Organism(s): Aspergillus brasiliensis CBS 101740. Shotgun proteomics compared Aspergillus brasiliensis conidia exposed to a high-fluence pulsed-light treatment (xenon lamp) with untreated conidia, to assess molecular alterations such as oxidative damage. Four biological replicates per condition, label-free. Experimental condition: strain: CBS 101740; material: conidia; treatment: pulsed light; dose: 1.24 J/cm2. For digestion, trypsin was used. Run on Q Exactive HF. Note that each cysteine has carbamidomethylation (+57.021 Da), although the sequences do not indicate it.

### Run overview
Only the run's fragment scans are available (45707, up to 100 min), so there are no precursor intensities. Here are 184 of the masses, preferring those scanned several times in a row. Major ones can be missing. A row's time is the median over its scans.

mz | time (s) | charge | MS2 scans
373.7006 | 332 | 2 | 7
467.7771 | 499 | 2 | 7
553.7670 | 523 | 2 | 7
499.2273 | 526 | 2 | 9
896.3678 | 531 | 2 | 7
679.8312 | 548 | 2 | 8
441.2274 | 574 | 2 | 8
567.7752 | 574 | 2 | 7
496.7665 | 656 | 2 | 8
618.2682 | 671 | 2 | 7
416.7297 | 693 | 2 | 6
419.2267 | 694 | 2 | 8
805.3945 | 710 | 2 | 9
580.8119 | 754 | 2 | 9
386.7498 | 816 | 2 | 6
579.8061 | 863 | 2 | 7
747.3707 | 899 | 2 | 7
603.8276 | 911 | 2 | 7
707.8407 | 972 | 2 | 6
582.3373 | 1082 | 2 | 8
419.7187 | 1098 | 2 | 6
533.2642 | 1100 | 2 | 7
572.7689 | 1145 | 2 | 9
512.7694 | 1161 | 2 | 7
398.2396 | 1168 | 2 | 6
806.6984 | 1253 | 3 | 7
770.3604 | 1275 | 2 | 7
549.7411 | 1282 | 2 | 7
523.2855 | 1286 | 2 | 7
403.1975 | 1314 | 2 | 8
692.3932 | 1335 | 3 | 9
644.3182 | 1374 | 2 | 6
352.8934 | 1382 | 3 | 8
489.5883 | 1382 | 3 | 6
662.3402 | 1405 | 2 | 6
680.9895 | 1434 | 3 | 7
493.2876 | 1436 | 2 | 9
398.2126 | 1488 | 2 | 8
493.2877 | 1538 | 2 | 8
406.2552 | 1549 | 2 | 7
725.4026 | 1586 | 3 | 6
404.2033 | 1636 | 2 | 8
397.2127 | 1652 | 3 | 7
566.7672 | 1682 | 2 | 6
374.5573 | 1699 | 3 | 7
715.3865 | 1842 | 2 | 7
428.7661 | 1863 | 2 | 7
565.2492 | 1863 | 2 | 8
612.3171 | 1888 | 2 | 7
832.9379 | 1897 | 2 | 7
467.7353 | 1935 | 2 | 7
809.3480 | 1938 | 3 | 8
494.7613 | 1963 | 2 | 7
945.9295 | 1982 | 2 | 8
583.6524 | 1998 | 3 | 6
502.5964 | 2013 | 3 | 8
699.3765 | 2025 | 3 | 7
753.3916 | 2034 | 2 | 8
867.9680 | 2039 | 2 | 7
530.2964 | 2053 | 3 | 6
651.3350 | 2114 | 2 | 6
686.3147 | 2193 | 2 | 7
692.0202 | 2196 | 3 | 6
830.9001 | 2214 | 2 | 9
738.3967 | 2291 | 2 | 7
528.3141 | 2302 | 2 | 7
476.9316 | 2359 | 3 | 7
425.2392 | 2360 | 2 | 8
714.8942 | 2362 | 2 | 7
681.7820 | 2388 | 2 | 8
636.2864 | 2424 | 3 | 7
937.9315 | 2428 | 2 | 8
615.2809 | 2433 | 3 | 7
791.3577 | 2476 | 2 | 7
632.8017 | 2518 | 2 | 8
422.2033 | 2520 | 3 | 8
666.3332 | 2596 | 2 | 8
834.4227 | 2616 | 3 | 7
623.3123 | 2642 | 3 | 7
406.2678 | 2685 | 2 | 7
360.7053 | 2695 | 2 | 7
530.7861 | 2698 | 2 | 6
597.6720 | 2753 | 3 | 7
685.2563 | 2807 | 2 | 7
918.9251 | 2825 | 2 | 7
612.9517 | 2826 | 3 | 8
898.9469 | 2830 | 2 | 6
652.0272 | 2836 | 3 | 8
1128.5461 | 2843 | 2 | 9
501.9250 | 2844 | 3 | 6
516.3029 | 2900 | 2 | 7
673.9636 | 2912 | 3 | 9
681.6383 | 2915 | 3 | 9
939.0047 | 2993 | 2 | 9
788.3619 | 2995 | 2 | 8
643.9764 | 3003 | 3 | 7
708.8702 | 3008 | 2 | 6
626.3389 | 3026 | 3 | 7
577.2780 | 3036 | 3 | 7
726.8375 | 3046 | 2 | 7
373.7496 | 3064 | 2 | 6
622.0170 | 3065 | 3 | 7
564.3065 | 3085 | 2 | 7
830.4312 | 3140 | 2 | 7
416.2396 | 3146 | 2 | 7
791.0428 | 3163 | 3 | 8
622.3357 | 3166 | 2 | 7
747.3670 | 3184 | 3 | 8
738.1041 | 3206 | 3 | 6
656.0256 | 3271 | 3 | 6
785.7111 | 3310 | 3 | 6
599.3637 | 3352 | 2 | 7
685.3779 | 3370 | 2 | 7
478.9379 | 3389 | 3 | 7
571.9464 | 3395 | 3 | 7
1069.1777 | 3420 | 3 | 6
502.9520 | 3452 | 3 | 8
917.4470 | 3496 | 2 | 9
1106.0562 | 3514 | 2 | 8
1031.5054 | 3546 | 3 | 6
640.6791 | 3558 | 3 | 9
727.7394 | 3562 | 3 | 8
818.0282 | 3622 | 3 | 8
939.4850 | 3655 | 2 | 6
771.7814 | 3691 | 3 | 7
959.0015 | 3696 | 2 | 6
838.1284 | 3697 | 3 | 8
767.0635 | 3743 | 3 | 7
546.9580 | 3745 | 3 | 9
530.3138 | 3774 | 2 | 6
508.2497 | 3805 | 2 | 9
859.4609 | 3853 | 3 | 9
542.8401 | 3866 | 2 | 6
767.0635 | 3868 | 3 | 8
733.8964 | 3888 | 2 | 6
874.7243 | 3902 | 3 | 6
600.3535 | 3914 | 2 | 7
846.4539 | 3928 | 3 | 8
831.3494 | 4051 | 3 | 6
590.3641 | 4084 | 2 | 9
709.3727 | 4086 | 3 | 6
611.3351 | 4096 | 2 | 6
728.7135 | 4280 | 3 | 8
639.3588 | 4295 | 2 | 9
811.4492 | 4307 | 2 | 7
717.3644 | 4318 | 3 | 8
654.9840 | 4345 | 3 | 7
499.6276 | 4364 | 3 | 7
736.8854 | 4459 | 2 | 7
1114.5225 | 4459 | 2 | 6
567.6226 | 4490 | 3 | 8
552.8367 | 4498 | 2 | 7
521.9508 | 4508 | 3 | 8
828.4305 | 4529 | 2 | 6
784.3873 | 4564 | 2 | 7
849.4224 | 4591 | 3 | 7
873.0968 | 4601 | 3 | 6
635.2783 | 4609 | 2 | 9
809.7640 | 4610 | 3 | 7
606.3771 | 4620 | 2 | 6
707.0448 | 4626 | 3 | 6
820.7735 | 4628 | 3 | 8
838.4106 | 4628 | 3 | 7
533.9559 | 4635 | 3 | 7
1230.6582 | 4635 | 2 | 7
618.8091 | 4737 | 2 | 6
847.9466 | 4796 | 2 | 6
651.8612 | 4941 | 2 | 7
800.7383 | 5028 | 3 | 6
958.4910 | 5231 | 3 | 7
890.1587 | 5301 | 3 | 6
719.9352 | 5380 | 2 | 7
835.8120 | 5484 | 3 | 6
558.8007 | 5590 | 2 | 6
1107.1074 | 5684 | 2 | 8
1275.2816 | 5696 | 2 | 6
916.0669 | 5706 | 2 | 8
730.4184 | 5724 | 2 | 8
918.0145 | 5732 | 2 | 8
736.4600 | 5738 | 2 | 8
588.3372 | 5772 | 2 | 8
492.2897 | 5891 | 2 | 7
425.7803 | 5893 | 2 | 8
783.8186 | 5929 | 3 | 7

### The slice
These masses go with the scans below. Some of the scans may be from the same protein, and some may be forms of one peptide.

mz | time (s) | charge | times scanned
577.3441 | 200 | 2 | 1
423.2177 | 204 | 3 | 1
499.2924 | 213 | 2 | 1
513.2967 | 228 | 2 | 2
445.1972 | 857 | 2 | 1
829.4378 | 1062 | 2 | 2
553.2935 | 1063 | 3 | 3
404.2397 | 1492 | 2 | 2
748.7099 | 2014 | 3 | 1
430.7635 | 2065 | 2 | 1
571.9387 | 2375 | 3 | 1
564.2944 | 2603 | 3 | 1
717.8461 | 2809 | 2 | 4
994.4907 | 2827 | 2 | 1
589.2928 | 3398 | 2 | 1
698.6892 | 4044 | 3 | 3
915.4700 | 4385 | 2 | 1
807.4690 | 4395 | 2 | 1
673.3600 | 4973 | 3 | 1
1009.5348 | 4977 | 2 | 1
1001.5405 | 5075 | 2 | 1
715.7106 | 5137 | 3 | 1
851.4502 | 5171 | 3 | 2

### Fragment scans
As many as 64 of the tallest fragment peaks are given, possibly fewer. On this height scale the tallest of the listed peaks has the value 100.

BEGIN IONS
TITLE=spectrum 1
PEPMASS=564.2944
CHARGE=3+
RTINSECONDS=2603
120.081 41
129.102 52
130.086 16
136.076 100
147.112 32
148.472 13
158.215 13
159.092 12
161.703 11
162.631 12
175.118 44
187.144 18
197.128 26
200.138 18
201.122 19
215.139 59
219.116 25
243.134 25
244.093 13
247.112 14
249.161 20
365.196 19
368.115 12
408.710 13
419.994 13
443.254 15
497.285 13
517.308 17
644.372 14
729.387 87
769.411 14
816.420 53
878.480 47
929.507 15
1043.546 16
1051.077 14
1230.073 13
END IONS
Interpreted peaks: 136.076 [immonium Y], 729.387 [y6], 215.139 [a2], 816.420 [y7], 175.118 [y1], 243.134 [b2], 365.196 [y6++], 201.122 [internal LS], 517.308 [y4], 1043.546 [y9], 929.507 [y8], 408.710 [y7++], 244.093 [internal EN]
Match: EIIYENLSPDDVKR (almost certain)
Protein: N-acetyltransferase domain-containing protein (ASPBRDRAFT_130155, A0A1L9UEC6)

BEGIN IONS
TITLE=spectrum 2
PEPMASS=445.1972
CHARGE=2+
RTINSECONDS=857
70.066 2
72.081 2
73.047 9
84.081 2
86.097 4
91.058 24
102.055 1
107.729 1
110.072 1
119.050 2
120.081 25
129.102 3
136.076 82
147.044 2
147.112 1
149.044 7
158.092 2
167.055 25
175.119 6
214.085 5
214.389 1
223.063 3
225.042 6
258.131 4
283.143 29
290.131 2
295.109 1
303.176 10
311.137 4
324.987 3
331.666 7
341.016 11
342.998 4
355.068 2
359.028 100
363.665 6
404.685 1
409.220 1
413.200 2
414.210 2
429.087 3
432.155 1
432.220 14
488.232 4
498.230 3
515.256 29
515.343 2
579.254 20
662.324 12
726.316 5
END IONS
Interpreted peaks: 136.076 [immonium Y], 283.143 [a2], 515.256 [y5-CH4SO], 120.081 [immonium F], 579.254 [y5], 432.220 [y4], 662.324 [y6-CH4SO], 303.176 [y3], 331.666 [y6-CH4SO++], 175.119 [y1], 363.665 [y6++], 726.316 [y6], 258.131 [y5-CH4SO++], 311.137 [b2], 414.210 [y4-H2O], 158.092 [y1-NH3], 290.131 [y5++], 413.200 [parent-CH4SO++], 295.109 [internal FM[Oxidation]], 102.055 [immonium E]
Match: YFM[Oxidation]EGAR (almost certain)
Protein: linoleate 8R-lipoxygenase (ASPBRDRAFT_127895, A0A1L9UH05)

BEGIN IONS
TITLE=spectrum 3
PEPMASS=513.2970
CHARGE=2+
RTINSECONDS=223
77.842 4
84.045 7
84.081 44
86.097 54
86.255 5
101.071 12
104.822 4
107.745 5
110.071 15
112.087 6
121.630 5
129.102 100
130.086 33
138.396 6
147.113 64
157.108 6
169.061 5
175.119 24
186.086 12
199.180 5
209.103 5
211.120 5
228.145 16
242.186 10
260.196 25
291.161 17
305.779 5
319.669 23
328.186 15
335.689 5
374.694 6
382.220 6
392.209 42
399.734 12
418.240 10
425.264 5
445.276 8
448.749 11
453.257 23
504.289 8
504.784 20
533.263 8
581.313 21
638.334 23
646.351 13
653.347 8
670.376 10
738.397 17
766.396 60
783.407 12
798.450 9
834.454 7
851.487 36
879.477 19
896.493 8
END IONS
Interpreted peaks: 129.102 [y1-H2O], 147.113 [y1], 766.396 [b8], 86.097 [immonium L/I], 84.081 [immonium K-NH3], 851.487 [a9], 130.086 [y1-NH3], 260.196 [y2], 638.334 [b7], 453.257 [b5], 319.669 [b7++], 581.313 [b6], 504.784 [parent-NH3++], 879.477 [b9], 291.161 [b6++], 738.397 [a8], 228.145 [b2], 186.086 [internal QG], 101.071 [immonium Q], 242.186 [y2-H2O], 798.450 [y8], 445.276 [y4], 504.289 [parent-H2O++], 84.045 [immonium Q-NH3], 382.220 [b4], 112.087 [immonium R-NH3], 374.694 [b8-H2O++], 211.120 [b2-NH3], 425.264 [a5]
Match: RAPGAQGQLK (almost certain)
Protein: linoleate 8R-lipoxygenase (ASPBRDRAFT_127895, A0A1L9UH05)

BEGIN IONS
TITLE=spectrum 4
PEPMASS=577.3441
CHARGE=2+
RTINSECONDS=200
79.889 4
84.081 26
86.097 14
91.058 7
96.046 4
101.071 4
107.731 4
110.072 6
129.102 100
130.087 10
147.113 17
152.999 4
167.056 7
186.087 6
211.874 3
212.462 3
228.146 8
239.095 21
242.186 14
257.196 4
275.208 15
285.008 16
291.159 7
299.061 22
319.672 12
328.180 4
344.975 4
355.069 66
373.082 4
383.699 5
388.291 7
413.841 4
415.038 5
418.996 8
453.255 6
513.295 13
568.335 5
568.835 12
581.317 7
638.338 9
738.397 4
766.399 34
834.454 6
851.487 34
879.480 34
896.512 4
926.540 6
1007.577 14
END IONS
Compared with scan 3, this peptide measures about 128.09 Da heavier. Shared peaks include scan 3's b5, b6, b6++, b7, b7++, b8, b9 and y1. Moved by the same mass: that scan's y2 to 388.291 (y3 here), y8 to 926.540 (y9 here).
Interpreted peaks: 129.102 [y1-H2O], 851.487 [a9], 879.480 [b9], 766.399 [b8], 84.081 [immonium K-NH3], 147.113 [y1], 275.208 [y2], 1007.577 [b10], 86.097 [immonium L/I], 568.835 [parent-NH3++], 319.672 [b7++], 130.087 [y1-NH3], 638.338 [b7], 228.146 [b2], 291.159 [b6++], 388.291 [y3], 581.317 [b6], 453.255 [b5], 926.540 [y9], 568.335 [parent-H2O++], 383.699 [b8++], 257.196 [y2-H2O], 738.397 [a8], 101.071 [immonium Q]
Match: RAPGAQGQLKK (almost certain)
Protein: linoleate 8R-lipoxygenase (ASPBRDRAFT_127895, A0A1L9UH05)

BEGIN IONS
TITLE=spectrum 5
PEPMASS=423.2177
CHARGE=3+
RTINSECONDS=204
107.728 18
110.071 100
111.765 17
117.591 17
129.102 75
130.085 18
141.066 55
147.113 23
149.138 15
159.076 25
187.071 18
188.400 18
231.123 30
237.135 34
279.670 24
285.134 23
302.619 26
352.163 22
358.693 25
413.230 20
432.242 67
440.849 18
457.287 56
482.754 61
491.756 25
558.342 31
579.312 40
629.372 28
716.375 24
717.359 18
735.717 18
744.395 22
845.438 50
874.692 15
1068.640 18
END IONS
Interpreted peaks: 110.071 [immonium H], 129.102 [y1-H2O], 482.754 [y9-H2O++], 457.287 [y4], 237.135 [internal VH], 629.372 [y6], 491.756 [y9++], 159.076 [a2], 279.670 [y5++], 147.113 [y1], 352.163 [internal DVH], 744.395 [y7], 130.085 [y1-NH3], 187.071 [b2]
Match: ADVHTDATGRPK (almost certain)
Protein: RRM domain-containing protein (ASPBRDRAFT_121603, A0A1L9UNF0)

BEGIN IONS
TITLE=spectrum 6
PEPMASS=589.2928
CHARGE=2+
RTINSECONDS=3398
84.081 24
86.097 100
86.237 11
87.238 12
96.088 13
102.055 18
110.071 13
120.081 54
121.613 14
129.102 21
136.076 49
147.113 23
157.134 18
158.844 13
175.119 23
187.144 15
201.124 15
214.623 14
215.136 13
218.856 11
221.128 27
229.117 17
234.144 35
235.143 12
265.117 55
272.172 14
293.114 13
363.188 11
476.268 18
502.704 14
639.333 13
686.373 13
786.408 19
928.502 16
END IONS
Interpreted peaks: 86.097 [immonium L/I], 265.117 [a2], 120.081 [immonium F], 136.076 [immonium Y], 234.144 [y2], 84.081 [immonium K-NH3], 147.113 [y1], 129.102 [y1-H2O], 786.408 [y6], 102.055 [a1], 476.268 [y4], 293.114 [b2], 639.333 [y5], 363.188 [y3]
Match: EYVFYLESK (almost certain)
Protein: Cytoskeleton assembly control protein Sla2 (ASPBRDRAFT_61705, A0A1L9V320)

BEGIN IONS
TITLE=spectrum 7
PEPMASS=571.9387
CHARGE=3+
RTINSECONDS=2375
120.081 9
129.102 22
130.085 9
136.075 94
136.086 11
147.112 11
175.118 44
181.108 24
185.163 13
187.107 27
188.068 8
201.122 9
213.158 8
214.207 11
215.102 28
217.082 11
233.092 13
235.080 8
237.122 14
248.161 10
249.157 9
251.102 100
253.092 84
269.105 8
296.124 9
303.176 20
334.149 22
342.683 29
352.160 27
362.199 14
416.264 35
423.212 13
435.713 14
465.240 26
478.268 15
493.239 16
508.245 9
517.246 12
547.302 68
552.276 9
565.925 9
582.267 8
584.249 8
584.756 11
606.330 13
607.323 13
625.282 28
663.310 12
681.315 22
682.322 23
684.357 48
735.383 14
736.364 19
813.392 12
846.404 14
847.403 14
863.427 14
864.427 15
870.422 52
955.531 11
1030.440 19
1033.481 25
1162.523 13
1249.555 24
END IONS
Interpreted peaks: 136.075 [immonium Y], 253.092 [b2], 547.302 [y4], 870.422 [y7], 684.357 [y5], 175.118 [y1], 416.264 [y3], 342.683 [y5++], 625.282 [y10++], 215.102 [internal DV], 352.160 [b3], 187.107 [internal DV-CO], 465.240 [b4], 1033.481 [y8], 1249.555 [y10], 681.315 [b6], 334.149 [b3-H2O], 303.176 [y2], 1030.440 [b9], 435.713 [y7++], 185.163 [internal VL-CO], 1162.523 [y9], 517.246 [y8++], 663.310 [b6-H2O], 813.392 [y6], 217.082 [internal SE], 584.756 [b10++ isotope], 552.276 [b5], 201.122 [internal LS], 508.245 [y8-H2O++], 565.925 [parent-H2O+++], 269.105 [internal HM], 213.158 [internal VL], 235.080 [b2-H2O], 584.249 [b10++]
Match: HDVLSEYGEHMIQR (almost certain)
Protein: linoleate 8R-lipoxygenase (ASPBRDRAFT_127895, A0A1L9UH05)

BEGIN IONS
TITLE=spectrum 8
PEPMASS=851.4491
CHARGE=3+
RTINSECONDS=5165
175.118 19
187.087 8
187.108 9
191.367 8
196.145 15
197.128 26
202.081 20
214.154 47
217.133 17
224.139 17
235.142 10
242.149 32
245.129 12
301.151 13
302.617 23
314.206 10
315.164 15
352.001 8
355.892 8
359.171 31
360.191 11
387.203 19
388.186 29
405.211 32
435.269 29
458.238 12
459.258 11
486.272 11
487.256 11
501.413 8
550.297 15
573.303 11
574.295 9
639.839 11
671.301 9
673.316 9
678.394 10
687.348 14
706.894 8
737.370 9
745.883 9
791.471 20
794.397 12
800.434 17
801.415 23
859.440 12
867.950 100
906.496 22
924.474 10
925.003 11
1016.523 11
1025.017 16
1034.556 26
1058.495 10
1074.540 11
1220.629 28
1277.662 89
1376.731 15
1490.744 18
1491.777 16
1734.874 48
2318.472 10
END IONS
Interpreted peaks: 867.950 [y14++], 1277.662 [y10], 1734.874 [y14], 214.154 [a2], 405.211 [b3], 242.149 [b2], 359.171 [internal PFN], 388.186 [b3-NH3], 435.269 [y3], 1220.629 [y9], 1034.556 [y8], 801.415 [b7-NH3], 906.496 [y7], 202.081 [internal SN], 791.471 [y6], 175.118 [y1], 387.203 [b3-H2O], 1490.744 [y12], 224.139 [b2-H2O], 800.434 [b7-H2O], 217.133 [internal PF-CO], 1025.017 [y17++], 315.164 [internal SNL], 1376.731 [y11], 550.297 [y4], 687.348 [b6-H2O], 301.151 [internal VSN], 245.129 [internal PF], 458.238 [internal PFNV], 859.440 [y14-NH3++], 1074.540 [y18++], 487.256 [b4-NH3], 1016.523 [y17-NH3++], 573.303 [b5-H2O], 486.272 [b4-H2O], 678.394 [y5], 924.474 [y15++], 574.295 [b5-NH3], 737.370 [y12-NH3++], 745.883 [y12++], 187.108 [internal VS]
Match: QLYVSNLPFNVGWQDLKDLFR (almost certain)
Protein: RRM domain-containing protein (ASPBRDRAFT_121603, A0A1L9UNF0)

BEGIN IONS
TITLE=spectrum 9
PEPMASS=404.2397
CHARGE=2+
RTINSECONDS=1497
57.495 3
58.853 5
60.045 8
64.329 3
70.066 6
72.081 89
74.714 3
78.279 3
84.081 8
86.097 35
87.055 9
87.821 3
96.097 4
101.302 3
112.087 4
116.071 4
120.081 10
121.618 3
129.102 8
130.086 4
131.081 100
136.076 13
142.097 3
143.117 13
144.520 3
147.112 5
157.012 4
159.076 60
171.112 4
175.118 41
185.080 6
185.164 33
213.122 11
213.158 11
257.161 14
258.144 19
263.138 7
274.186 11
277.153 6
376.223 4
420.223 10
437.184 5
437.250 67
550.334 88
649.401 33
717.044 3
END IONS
Interpreted peaks: 131.081 [a2], 72.081 [immonium V], 550.334 [y4], 437.250 [y3], 159.076 [b2], 175.118 [y1], 86.097 [immonium L/I], 649.401 [y5], 185.164 [internal VI-CO], 258.144 [b3], 257.161 [y2-NH3], 136.076 [immonium Y], 143.117 [internal AV-CO], 213.158 [internal VI], 274.186 [y2], 420.223 [y3-NH3], 60.045 [a1], 263.138 [internal YV], 277.153 [internal IY], 376.223 [internal VIY], 171.112 [internal AV], 112.087 [immonium R-NH3]
Match: SAVIYVR (almost certain)
Protein: RRM domain-containing protein (ASPBRDRAFT_121603, A0A1L9UNF0)

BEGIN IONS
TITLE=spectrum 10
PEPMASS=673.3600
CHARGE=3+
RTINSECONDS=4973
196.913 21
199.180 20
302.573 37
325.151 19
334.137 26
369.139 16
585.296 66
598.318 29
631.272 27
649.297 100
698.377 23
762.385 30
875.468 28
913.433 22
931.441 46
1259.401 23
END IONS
Interpreted peaks: 649.297 [y6], 585.296 [y6-CH4SO], 931.441 [b9], 762.385 [y7], 598.318 [b6], 875.468 [y8], 334.137 [internal FAD], 913.433 [b9-H2O], 325.151 [y6++], 369.139 [b4-NH3]
Match: QAGEVIFADVLLLPNGM[Oxidation]SK (highly likely)
Protein: RRM domain-containing protein (ASPBRDRAFT_121603, A0A1L9UNF0)

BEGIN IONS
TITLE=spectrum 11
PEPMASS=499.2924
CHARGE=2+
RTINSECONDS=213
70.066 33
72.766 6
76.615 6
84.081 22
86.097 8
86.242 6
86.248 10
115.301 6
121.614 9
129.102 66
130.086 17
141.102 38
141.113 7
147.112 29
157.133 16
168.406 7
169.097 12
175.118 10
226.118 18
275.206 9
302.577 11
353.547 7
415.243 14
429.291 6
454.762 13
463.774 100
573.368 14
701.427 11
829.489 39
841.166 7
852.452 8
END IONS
Interpreted peaks: 463.774 [y9++], 129.102 [y1-H2O], 829.489 [y8], 141.102 [a2], 70.066 [immonium P], 147.112 [y1], 84.081 [immonium K-NH3], 226.118 [b3], 130.086 [y1-NH3], 415.243 [y8++], 573.368 [y5], 169.097 [b2], 701.427 [y6], 275.206 [y2], 86.097 [immonium L/I]
Match: APGAQGQLKK (almost certain)
Protein: linoleate 8R-lipoxygenase (ASPBRDRAFT_127895, A0A1L9UH05)

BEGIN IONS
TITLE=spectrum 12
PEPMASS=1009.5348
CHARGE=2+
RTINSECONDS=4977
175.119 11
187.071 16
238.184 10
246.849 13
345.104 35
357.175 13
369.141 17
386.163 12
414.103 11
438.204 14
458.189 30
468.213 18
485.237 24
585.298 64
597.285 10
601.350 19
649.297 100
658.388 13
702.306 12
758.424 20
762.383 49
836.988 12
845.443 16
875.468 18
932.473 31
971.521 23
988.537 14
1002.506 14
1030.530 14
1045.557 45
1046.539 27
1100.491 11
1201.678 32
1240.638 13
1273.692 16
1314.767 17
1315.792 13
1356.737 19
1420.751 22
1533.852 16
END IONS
The same neutral mass as scan 10, at another charge and at about the same time. The peaks in common include scan 10's y6, y7 and y8.
Interpreted peaks: 649.297 [y6], 585.298 [y6-CH4SO], 762.383 [y7], 485.237 [b5], 971.521 [y9-NH3], 1420.751 [y13], 758.424 [y14-H2O++], 875.468 [y8], 468.213 [b5-NH3], 369.141 [b4-NH3], 1273.692 [y12], 1533.852 [y14], 187.071 [internal GE], 988.537 [y9], 1030.530 [b10], 438.204 [y4], 357.175 [internal AGEV], 386.163 [b4]
Match: QAGEVIFADVLLLPNGM[Oxidation]SK (almost certain)
Protein: RRM domain-containing protein (ASPBRDRAFT_121603, A0A1L9UNF0)

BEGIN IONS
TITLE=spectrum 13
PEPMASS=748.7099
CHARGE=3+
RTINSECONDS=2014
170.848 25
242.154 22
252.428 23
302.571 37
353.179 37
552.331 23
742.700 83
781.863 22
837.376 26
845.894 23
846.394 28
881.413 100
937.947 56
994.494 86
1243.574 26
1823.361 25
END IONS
Interpreted peaks: 881.413 [y14++], 994.494 [y16++], 742.700 [parent-H2O+++], 937.947 [y15++], 353.179 [b3-NH3], 846.394 [y13++ isotope], 837.376 [y13-NH3++], 845.894 [y13++], 781.863 [y12++]
Match: QQLLAQQQAQRDFEEQQR (highly likely)
Protein: Cytoskeleton assembly control protein Sla2 (ASPBRDRAFT_61705, A0A1L9V320)

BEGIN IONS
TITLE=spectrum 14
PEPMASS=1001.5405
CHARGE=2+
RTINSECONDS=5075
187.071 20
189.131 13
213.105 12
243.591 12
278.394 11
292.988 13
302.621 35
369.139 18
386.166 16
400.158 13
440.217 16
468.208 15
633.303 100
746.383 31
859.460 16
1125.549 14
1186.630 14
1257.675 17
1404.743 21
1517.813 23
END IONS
Relative to scan 12, this peptide measures about 15.99 Da lighter. Recurring here: scan 12's b4. Moved by the same mass: that scan's y6 to 633.303, y7 to 746.383, y8 to 859.460, y13 to 1404.743.
Interpreted peaks: 633.303 [y6], 746.383 [y7], 1517.813 [y14], 1404.743 [y13], 187.071 [internal GE], 369.139 [b4-NH3], 1257.675 [y12], 386.166 [b4], 859.460 [y8], 468.208 [b5-NH3], 1186.630 [y11], 400.158 [internal PNGM]
Match: QAGEVIFADVLLLPNGMSK (highly likely)
Protein: RRM domain-containing protein (ASPBRDRAFT_121603, A0A1L9UNF0)

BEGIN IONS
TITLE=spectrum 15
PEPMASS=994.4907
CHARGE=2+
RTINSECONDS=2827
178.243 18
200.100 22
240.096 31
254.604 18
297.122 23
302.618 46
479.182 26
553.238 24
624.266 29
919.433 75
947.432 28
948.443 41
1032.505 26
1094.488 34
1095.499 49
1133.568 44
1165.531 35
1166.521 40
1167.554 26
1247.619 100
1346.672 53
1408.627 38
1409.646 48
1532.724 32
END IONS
Interpreted peaks: 1247.619 [y11], 919.433 [y8], 1346.672 [y12], 1133.568 [y10], 240.096 [b2-H2O], 624.266 [b6-H2O], 1032.505 [y9], 553.238 [b5-H2O], 200.100 [internal QA]
Match: EQAQNAVNTLSNQNLMGR (highly likely)
Protein: RRM domain-containing protein (ASPBRDRAFT_121603, A0A1L9UNF0)

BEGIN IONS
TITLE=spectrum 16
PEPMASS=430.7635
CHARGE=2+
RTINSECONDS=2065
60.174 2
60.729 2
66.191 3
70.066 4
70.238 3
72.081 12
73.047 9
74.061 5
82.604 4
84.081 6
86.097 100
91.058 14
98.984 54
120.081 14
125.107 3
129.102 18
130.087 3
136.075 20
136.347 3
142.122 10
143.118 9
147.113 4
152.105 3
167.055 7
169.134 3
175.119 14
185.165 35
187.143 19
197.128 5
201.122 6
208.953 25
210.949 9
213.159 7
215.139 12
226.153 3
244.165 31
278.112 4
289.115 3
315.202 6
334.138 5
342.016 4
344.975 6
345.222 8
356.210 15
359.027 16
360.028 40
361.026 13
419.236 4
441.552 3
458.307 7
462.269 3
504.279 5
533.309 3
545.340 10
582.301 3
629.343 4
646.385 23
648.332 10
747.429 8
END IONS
Interpreted peaks: 86.097 [immonium L/I], 646.385 [y6], 187.143 [a2], 175.119 [y1], 215.139 [b2], 545.340 [y5], 747.429 [y7], 345.222 [y3], 458.307 [y4], 74.061 [immonium T], 197.128 [b2-H2O]
Match: LTTSLGLR (almost certain)
Protein: ATP synthase subunit d, mitochondrial (ASPBRDRAFT_46373, A0A1L9UBK4)

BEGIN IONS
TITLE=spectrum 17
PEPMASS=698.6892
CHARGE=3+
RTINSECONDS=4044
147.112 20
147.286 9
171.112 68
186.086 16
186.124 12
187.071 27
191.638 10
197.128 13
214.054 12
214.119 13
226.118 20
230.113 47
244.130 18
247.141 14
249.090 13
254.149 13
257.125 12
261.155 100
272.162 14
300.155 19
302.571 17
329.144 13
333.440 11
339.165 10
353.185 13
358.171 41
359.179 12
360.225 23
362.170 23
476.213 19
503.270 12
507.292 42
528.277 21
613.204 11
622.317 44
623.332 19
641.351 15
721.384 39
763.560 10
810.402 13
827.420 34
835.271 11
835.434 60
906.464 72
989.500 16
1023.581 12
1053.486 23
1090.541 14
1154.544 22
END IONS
Interpreted peaks: 261.155 [y2], 906.464 [y8], 171.112 [b2], 835.434 [y7], 230.113 [internal TQ], 622.317 [y5], 507.292 [y4], 358.171 [internal TQQ], 721.384 [y6], 827.420 [b8], 187.071 [internal GE], 360.225 [y3], 362.170 [internal LTM[Oxidation]], 1053.486 [y9], 1154.544 [y10], 528.277 [b5], 147.112 [y1], 476.213 [internal NVDF], 300.155 [internal LGE], 244.130 [y2-NH3], 186.086 [internal AN], 989.500 [y9-CH4SO], 641.351 [b6], 272.162 [b3], 247.141 [internal FV], 249.090 [internal TM[Oxidation]], 810.402 [b8-NH3], 214.119 [internal NV], 329.144 [internal NVD], 254.149 [y4++], 257.125 [internal QQ], 186.124 [internal NV-CO]
Match: AVTQQLGELTM[Oxidation]ANVDFVNK (almost certain)
Protein: linoleate 8R-lipoxygenase (ASPBRDRAFT_127895, A0A1L9UH05)

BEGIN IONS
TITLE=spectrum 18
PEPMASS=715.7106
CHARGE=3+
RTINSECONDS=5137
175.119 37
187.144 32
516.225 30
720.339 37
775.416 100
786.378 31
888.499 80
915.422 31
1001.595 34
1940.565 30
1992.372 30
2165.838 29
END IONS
Interpreted peaks: 775.416 [y7], 888.499 [y8], 187.144 [y3++], 786.378 [b7], 915.422 [b8]
Match: LGQCDVIEEVIIGEDTLIK isolated at M+1 (highly likely)
Protein: T-complex protein 1 subunit beta (ASPBRDRAFT_172219, A0A1L9UTF2)

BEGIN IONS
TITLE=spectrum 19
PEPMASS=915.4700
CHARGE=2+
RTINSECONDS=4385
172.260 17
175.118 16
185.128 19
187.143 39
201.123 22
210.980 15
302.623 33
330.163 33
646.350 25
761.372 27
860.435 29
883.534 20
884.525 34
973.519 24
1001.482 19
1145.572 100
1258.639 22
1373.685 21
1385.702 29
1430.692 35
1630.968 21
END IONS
Interpreted peaks: 1145.572 [y10], 1430.692 [y13], 860.435 [y7], 761.372 [y6], 646.350 [y5], 973.519 [y8], 1258.639 [y11], 1373.685 [y12], 185.128 [b2], 175.118 [y1]
Match: IATNGDLGDLVDQELTR (almost certain)
Protein: Cytoskeleton assembly control protein Sla2 (ASPBRDRAFT_61705, A0A1L9V320)

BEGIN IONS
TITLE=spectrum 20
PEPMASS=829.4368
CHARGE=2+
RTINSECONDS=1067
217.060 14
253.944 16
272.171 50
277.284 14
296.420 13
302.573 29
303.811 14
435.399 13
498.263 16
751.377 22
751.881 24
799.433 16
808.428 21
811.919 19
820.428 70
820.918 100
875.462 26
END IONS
Interpreted peaks: 820.918 [parent-NH3++], 820.428 [parent-H2O++], 272.171 [y2], 875.462 [b7], 498.263 [y4]
Match: LVYVREDREPEPR (highly likely)
Protein: RRM domain-containing protein (ASPBRDRAFT_121603, A0A1L9UNF0)

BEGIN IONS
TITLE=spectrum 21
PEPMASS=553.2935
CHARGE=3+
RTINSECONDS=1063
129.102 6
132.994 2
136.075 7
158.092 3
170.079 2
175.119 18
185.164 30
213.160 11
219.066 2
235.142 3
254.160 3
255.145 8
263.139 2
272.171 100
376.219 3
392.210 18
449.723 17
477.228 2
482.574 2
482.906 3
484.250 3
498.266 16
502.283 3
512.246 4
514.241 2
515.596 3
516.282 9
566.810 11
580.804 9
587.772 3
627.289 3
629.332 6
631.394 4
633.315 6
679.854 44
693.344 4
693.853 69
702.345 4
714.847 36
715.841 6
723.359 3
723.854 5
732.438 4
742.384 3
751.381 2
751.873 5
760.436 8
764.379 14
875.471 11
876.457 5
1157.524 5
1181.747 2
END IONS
Same neutral mass as scan 20, at another charge and at about the same time. The peaks in common include that scan's b7, y2 and y4.
Interpreted peaks: 272.171 [y2], 693.853 [b11++], 714.847 [y11-NH3++], 185.164 [a2], 392.210 [y6++], 175.119 [y1], 449.723 [y7++], 498.266 [y4], 764.379 [y12-NH3++], 875.471 [b7], 213.160 [b2], 516.282 [b8++], 580.804 [b9++], 760.436 [b6], 255.145 [y2-NH3], 136.075 [immonium Y], 629.332 [b10++], 633.315 [y10-NH3++], 723.854 [y11++ isotope], 512.246 [internal REPE], 631.394 [b5], 732.438 [a6], 723.359 [y11++], 158.092 [y1-NH3], 482.906 [y11+++ isotope], 515.596 [y12+++], 742.384 [b12++], 235.142 [internal VY-CO], 254.160 [y2-H2O], 376.219 [b3], 482.574 [y11+++], 263.139 [internal VY], 514.241 [y8++]
Match: LVYVREDREPEPR (almost certain)
Protein: RRM domain-containing protein (ASPBRDRAFT_121603, A0A1L9UNF0)

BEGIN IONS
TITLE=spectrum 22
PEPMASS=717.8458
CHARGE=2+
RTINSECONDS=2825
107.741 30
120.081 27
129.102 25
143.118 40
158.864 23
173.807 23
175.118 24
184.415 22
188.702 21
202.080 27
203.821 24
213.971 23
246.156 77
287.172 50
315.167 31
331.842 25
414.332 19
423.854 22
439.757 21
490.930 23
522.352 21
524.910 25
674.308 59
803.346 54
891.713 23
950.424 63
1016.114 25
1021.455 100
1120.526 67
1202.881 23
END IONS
Interpreted peaks: 1021.455 [y9], 246.156 [y2], 1120.526 [y10], 950.424 [y8], 674.308 [y6], 803.346 [y7], 287.172 [a4], 315.167 [b4], 202.080 [b3], 120.081 [immonium F], 175.118 [y1]
Match: GSGIVAFESPEDAR (almost certain)
Protein: RRM domain-containing protein (ASPBRDRAFT_121603, A0A1L9UNF0)

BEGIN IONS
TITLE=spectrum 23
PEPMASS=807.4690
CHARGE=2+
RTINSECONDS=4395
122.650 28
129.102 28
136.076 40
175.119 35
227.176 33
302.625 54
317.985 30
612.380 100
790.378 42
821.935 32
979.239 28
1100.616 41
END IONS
Interpreted peaks: 612.380 [y5], 1100.616 [y9], 175.119 [y1], 227.176 [b2]
Match: LLTSVILM[Oxidation]DPVIQR (highly likely)
Protein: AB hydrolase-1 domain-containing protein (ASPBRDRAFT_49388, A0A1L9U2L4)

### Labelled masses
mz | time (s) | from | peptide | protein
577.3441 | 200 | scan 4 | RAPGAQGQLKK | linoleate 8R-lipoxygenase (A0A1L9UH05)
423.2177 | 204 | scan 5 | ADVHTDATGRPK | RRM domain-containing protein (A0A1L9UNF0)
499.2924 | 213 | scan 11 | APGAQGQLKK | linoleate 8R-lipoxygenase (A0A1L9UH05)
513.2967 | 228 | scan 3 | RAPGAQGQLK | linoleate 8R-lipoxygenase (A0A1L9UH05)
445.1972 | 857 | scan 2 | YFM[Oxidation]EGAR | linoleate 8R-lipoxygenase (A0A1L9UH05)
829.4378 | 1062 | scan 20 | LVYVREDREPEPR | RRM domain-containing protein (A0A1L9UNF0)
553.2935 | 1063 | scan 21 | LVYVREDREPEPR | RRM domain-containing protein (A0A1L9UNF0)
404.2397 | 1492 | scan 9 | SAVIYVR | RRM domain-containing protein (A0A1L9UNF0)
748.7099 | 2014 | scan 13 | QQLLAQQQAQRDFEEQQR | Cytoskeleton assembly control protein Sla2 (A0A1L9V320)
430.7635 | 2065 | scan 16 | LTTSLGLR | ATP synthase subunit d, mitochondrial (A0A1L9UBK4)
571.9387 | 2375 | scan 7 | HDVLSEYGEHMIQR | linoleate 8R-lipoxygenase (A0A1L9UH05)
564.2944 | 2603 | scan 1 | EIIYENLSPDDVKR | N-acetyltransferase domain-containing protein (A0A1L9UEC6)
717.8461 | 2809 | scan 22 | GSGIVAFESPEDAR | RRM domain-containing protein (A0A1L9UNF0)
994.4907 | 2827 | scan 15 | EQAQNAVNTLSNQNLMGR | RRM domain-containing protein (A0A1L9UNF0)
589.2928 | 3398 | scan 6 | EYVFYLESK | Cytoskeleton assembly control protein Sla2 (A0A1L9V320)
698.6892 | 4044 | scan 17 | AVTQQLGELTM[Oxidation]ANVDFVNK | linoleate 8R-lipoxygenase (A0A1L9UH05)
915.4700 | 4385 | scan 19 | IATNGDLGDLVDQELTR | Cytoskeleton assembly control protein Sla2 (A0A1L9V320)
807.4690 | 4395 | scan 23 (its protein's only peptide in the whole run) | LLTSVILM[Oxidation]DPVIQR | AB hydrolase-1 domain-containing protein (A0A1L9U2L4) (rests on one peptide)
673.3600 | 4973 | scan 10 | QAGEVIFADVLLLPNGM[Oxidation]SK | RRM domain-containing protein (A0A1L9UNF0)
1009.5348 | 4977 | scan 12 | QAGEVIFADVLLLPNGM[Oxidation]SK | RRM domain-containing protein (A0A1L9UNF0)
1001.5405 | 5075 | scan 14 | QAGEVIFADVLLLPNGMSK | RRM domain-containing protein (A0A1L9UNF0)
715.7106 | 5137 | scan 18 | LGQCDVIEEVIIGEDTLIK isolated at M+1 | T-complex protein 1 subunit beta (A0A1L9UTF2)
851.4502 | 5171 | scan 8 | QLYVSNLPFNVGWQDLKDLFR | RRM domain-containing protein (A0A1L9UNF0)

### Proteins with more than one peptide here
- Scans 2, 3, 4, 7, 11 and 17: 6 peptides of linoleate 8R-lipoxygenase (ASPBRDRAFT_127895, A0A1L9UH05). These scans cover residues 817-835, 849-862, 930-936 and 1032-1042 of its 1081 residues.
- Scans 5, 8, 9, 10, 12, 14, 15, 20, 21 and 22: 7 peptides of RRM domain-containing protein (ASPBRDRAFT_121603, A0A1L9UNF0). These scans cover residues 129-147, 160-190, 223-243, 254-279 and 383-389 of its 487 residues.
- Scans 6, 13 and 19: 3 peptides of Cytoskeleton assembly control protein Sla2 (ASPBRDRAFT_61705, A0A1L9V320). These scans cover residues 110-118, 329-346 and 802-818 of its 1043 residues.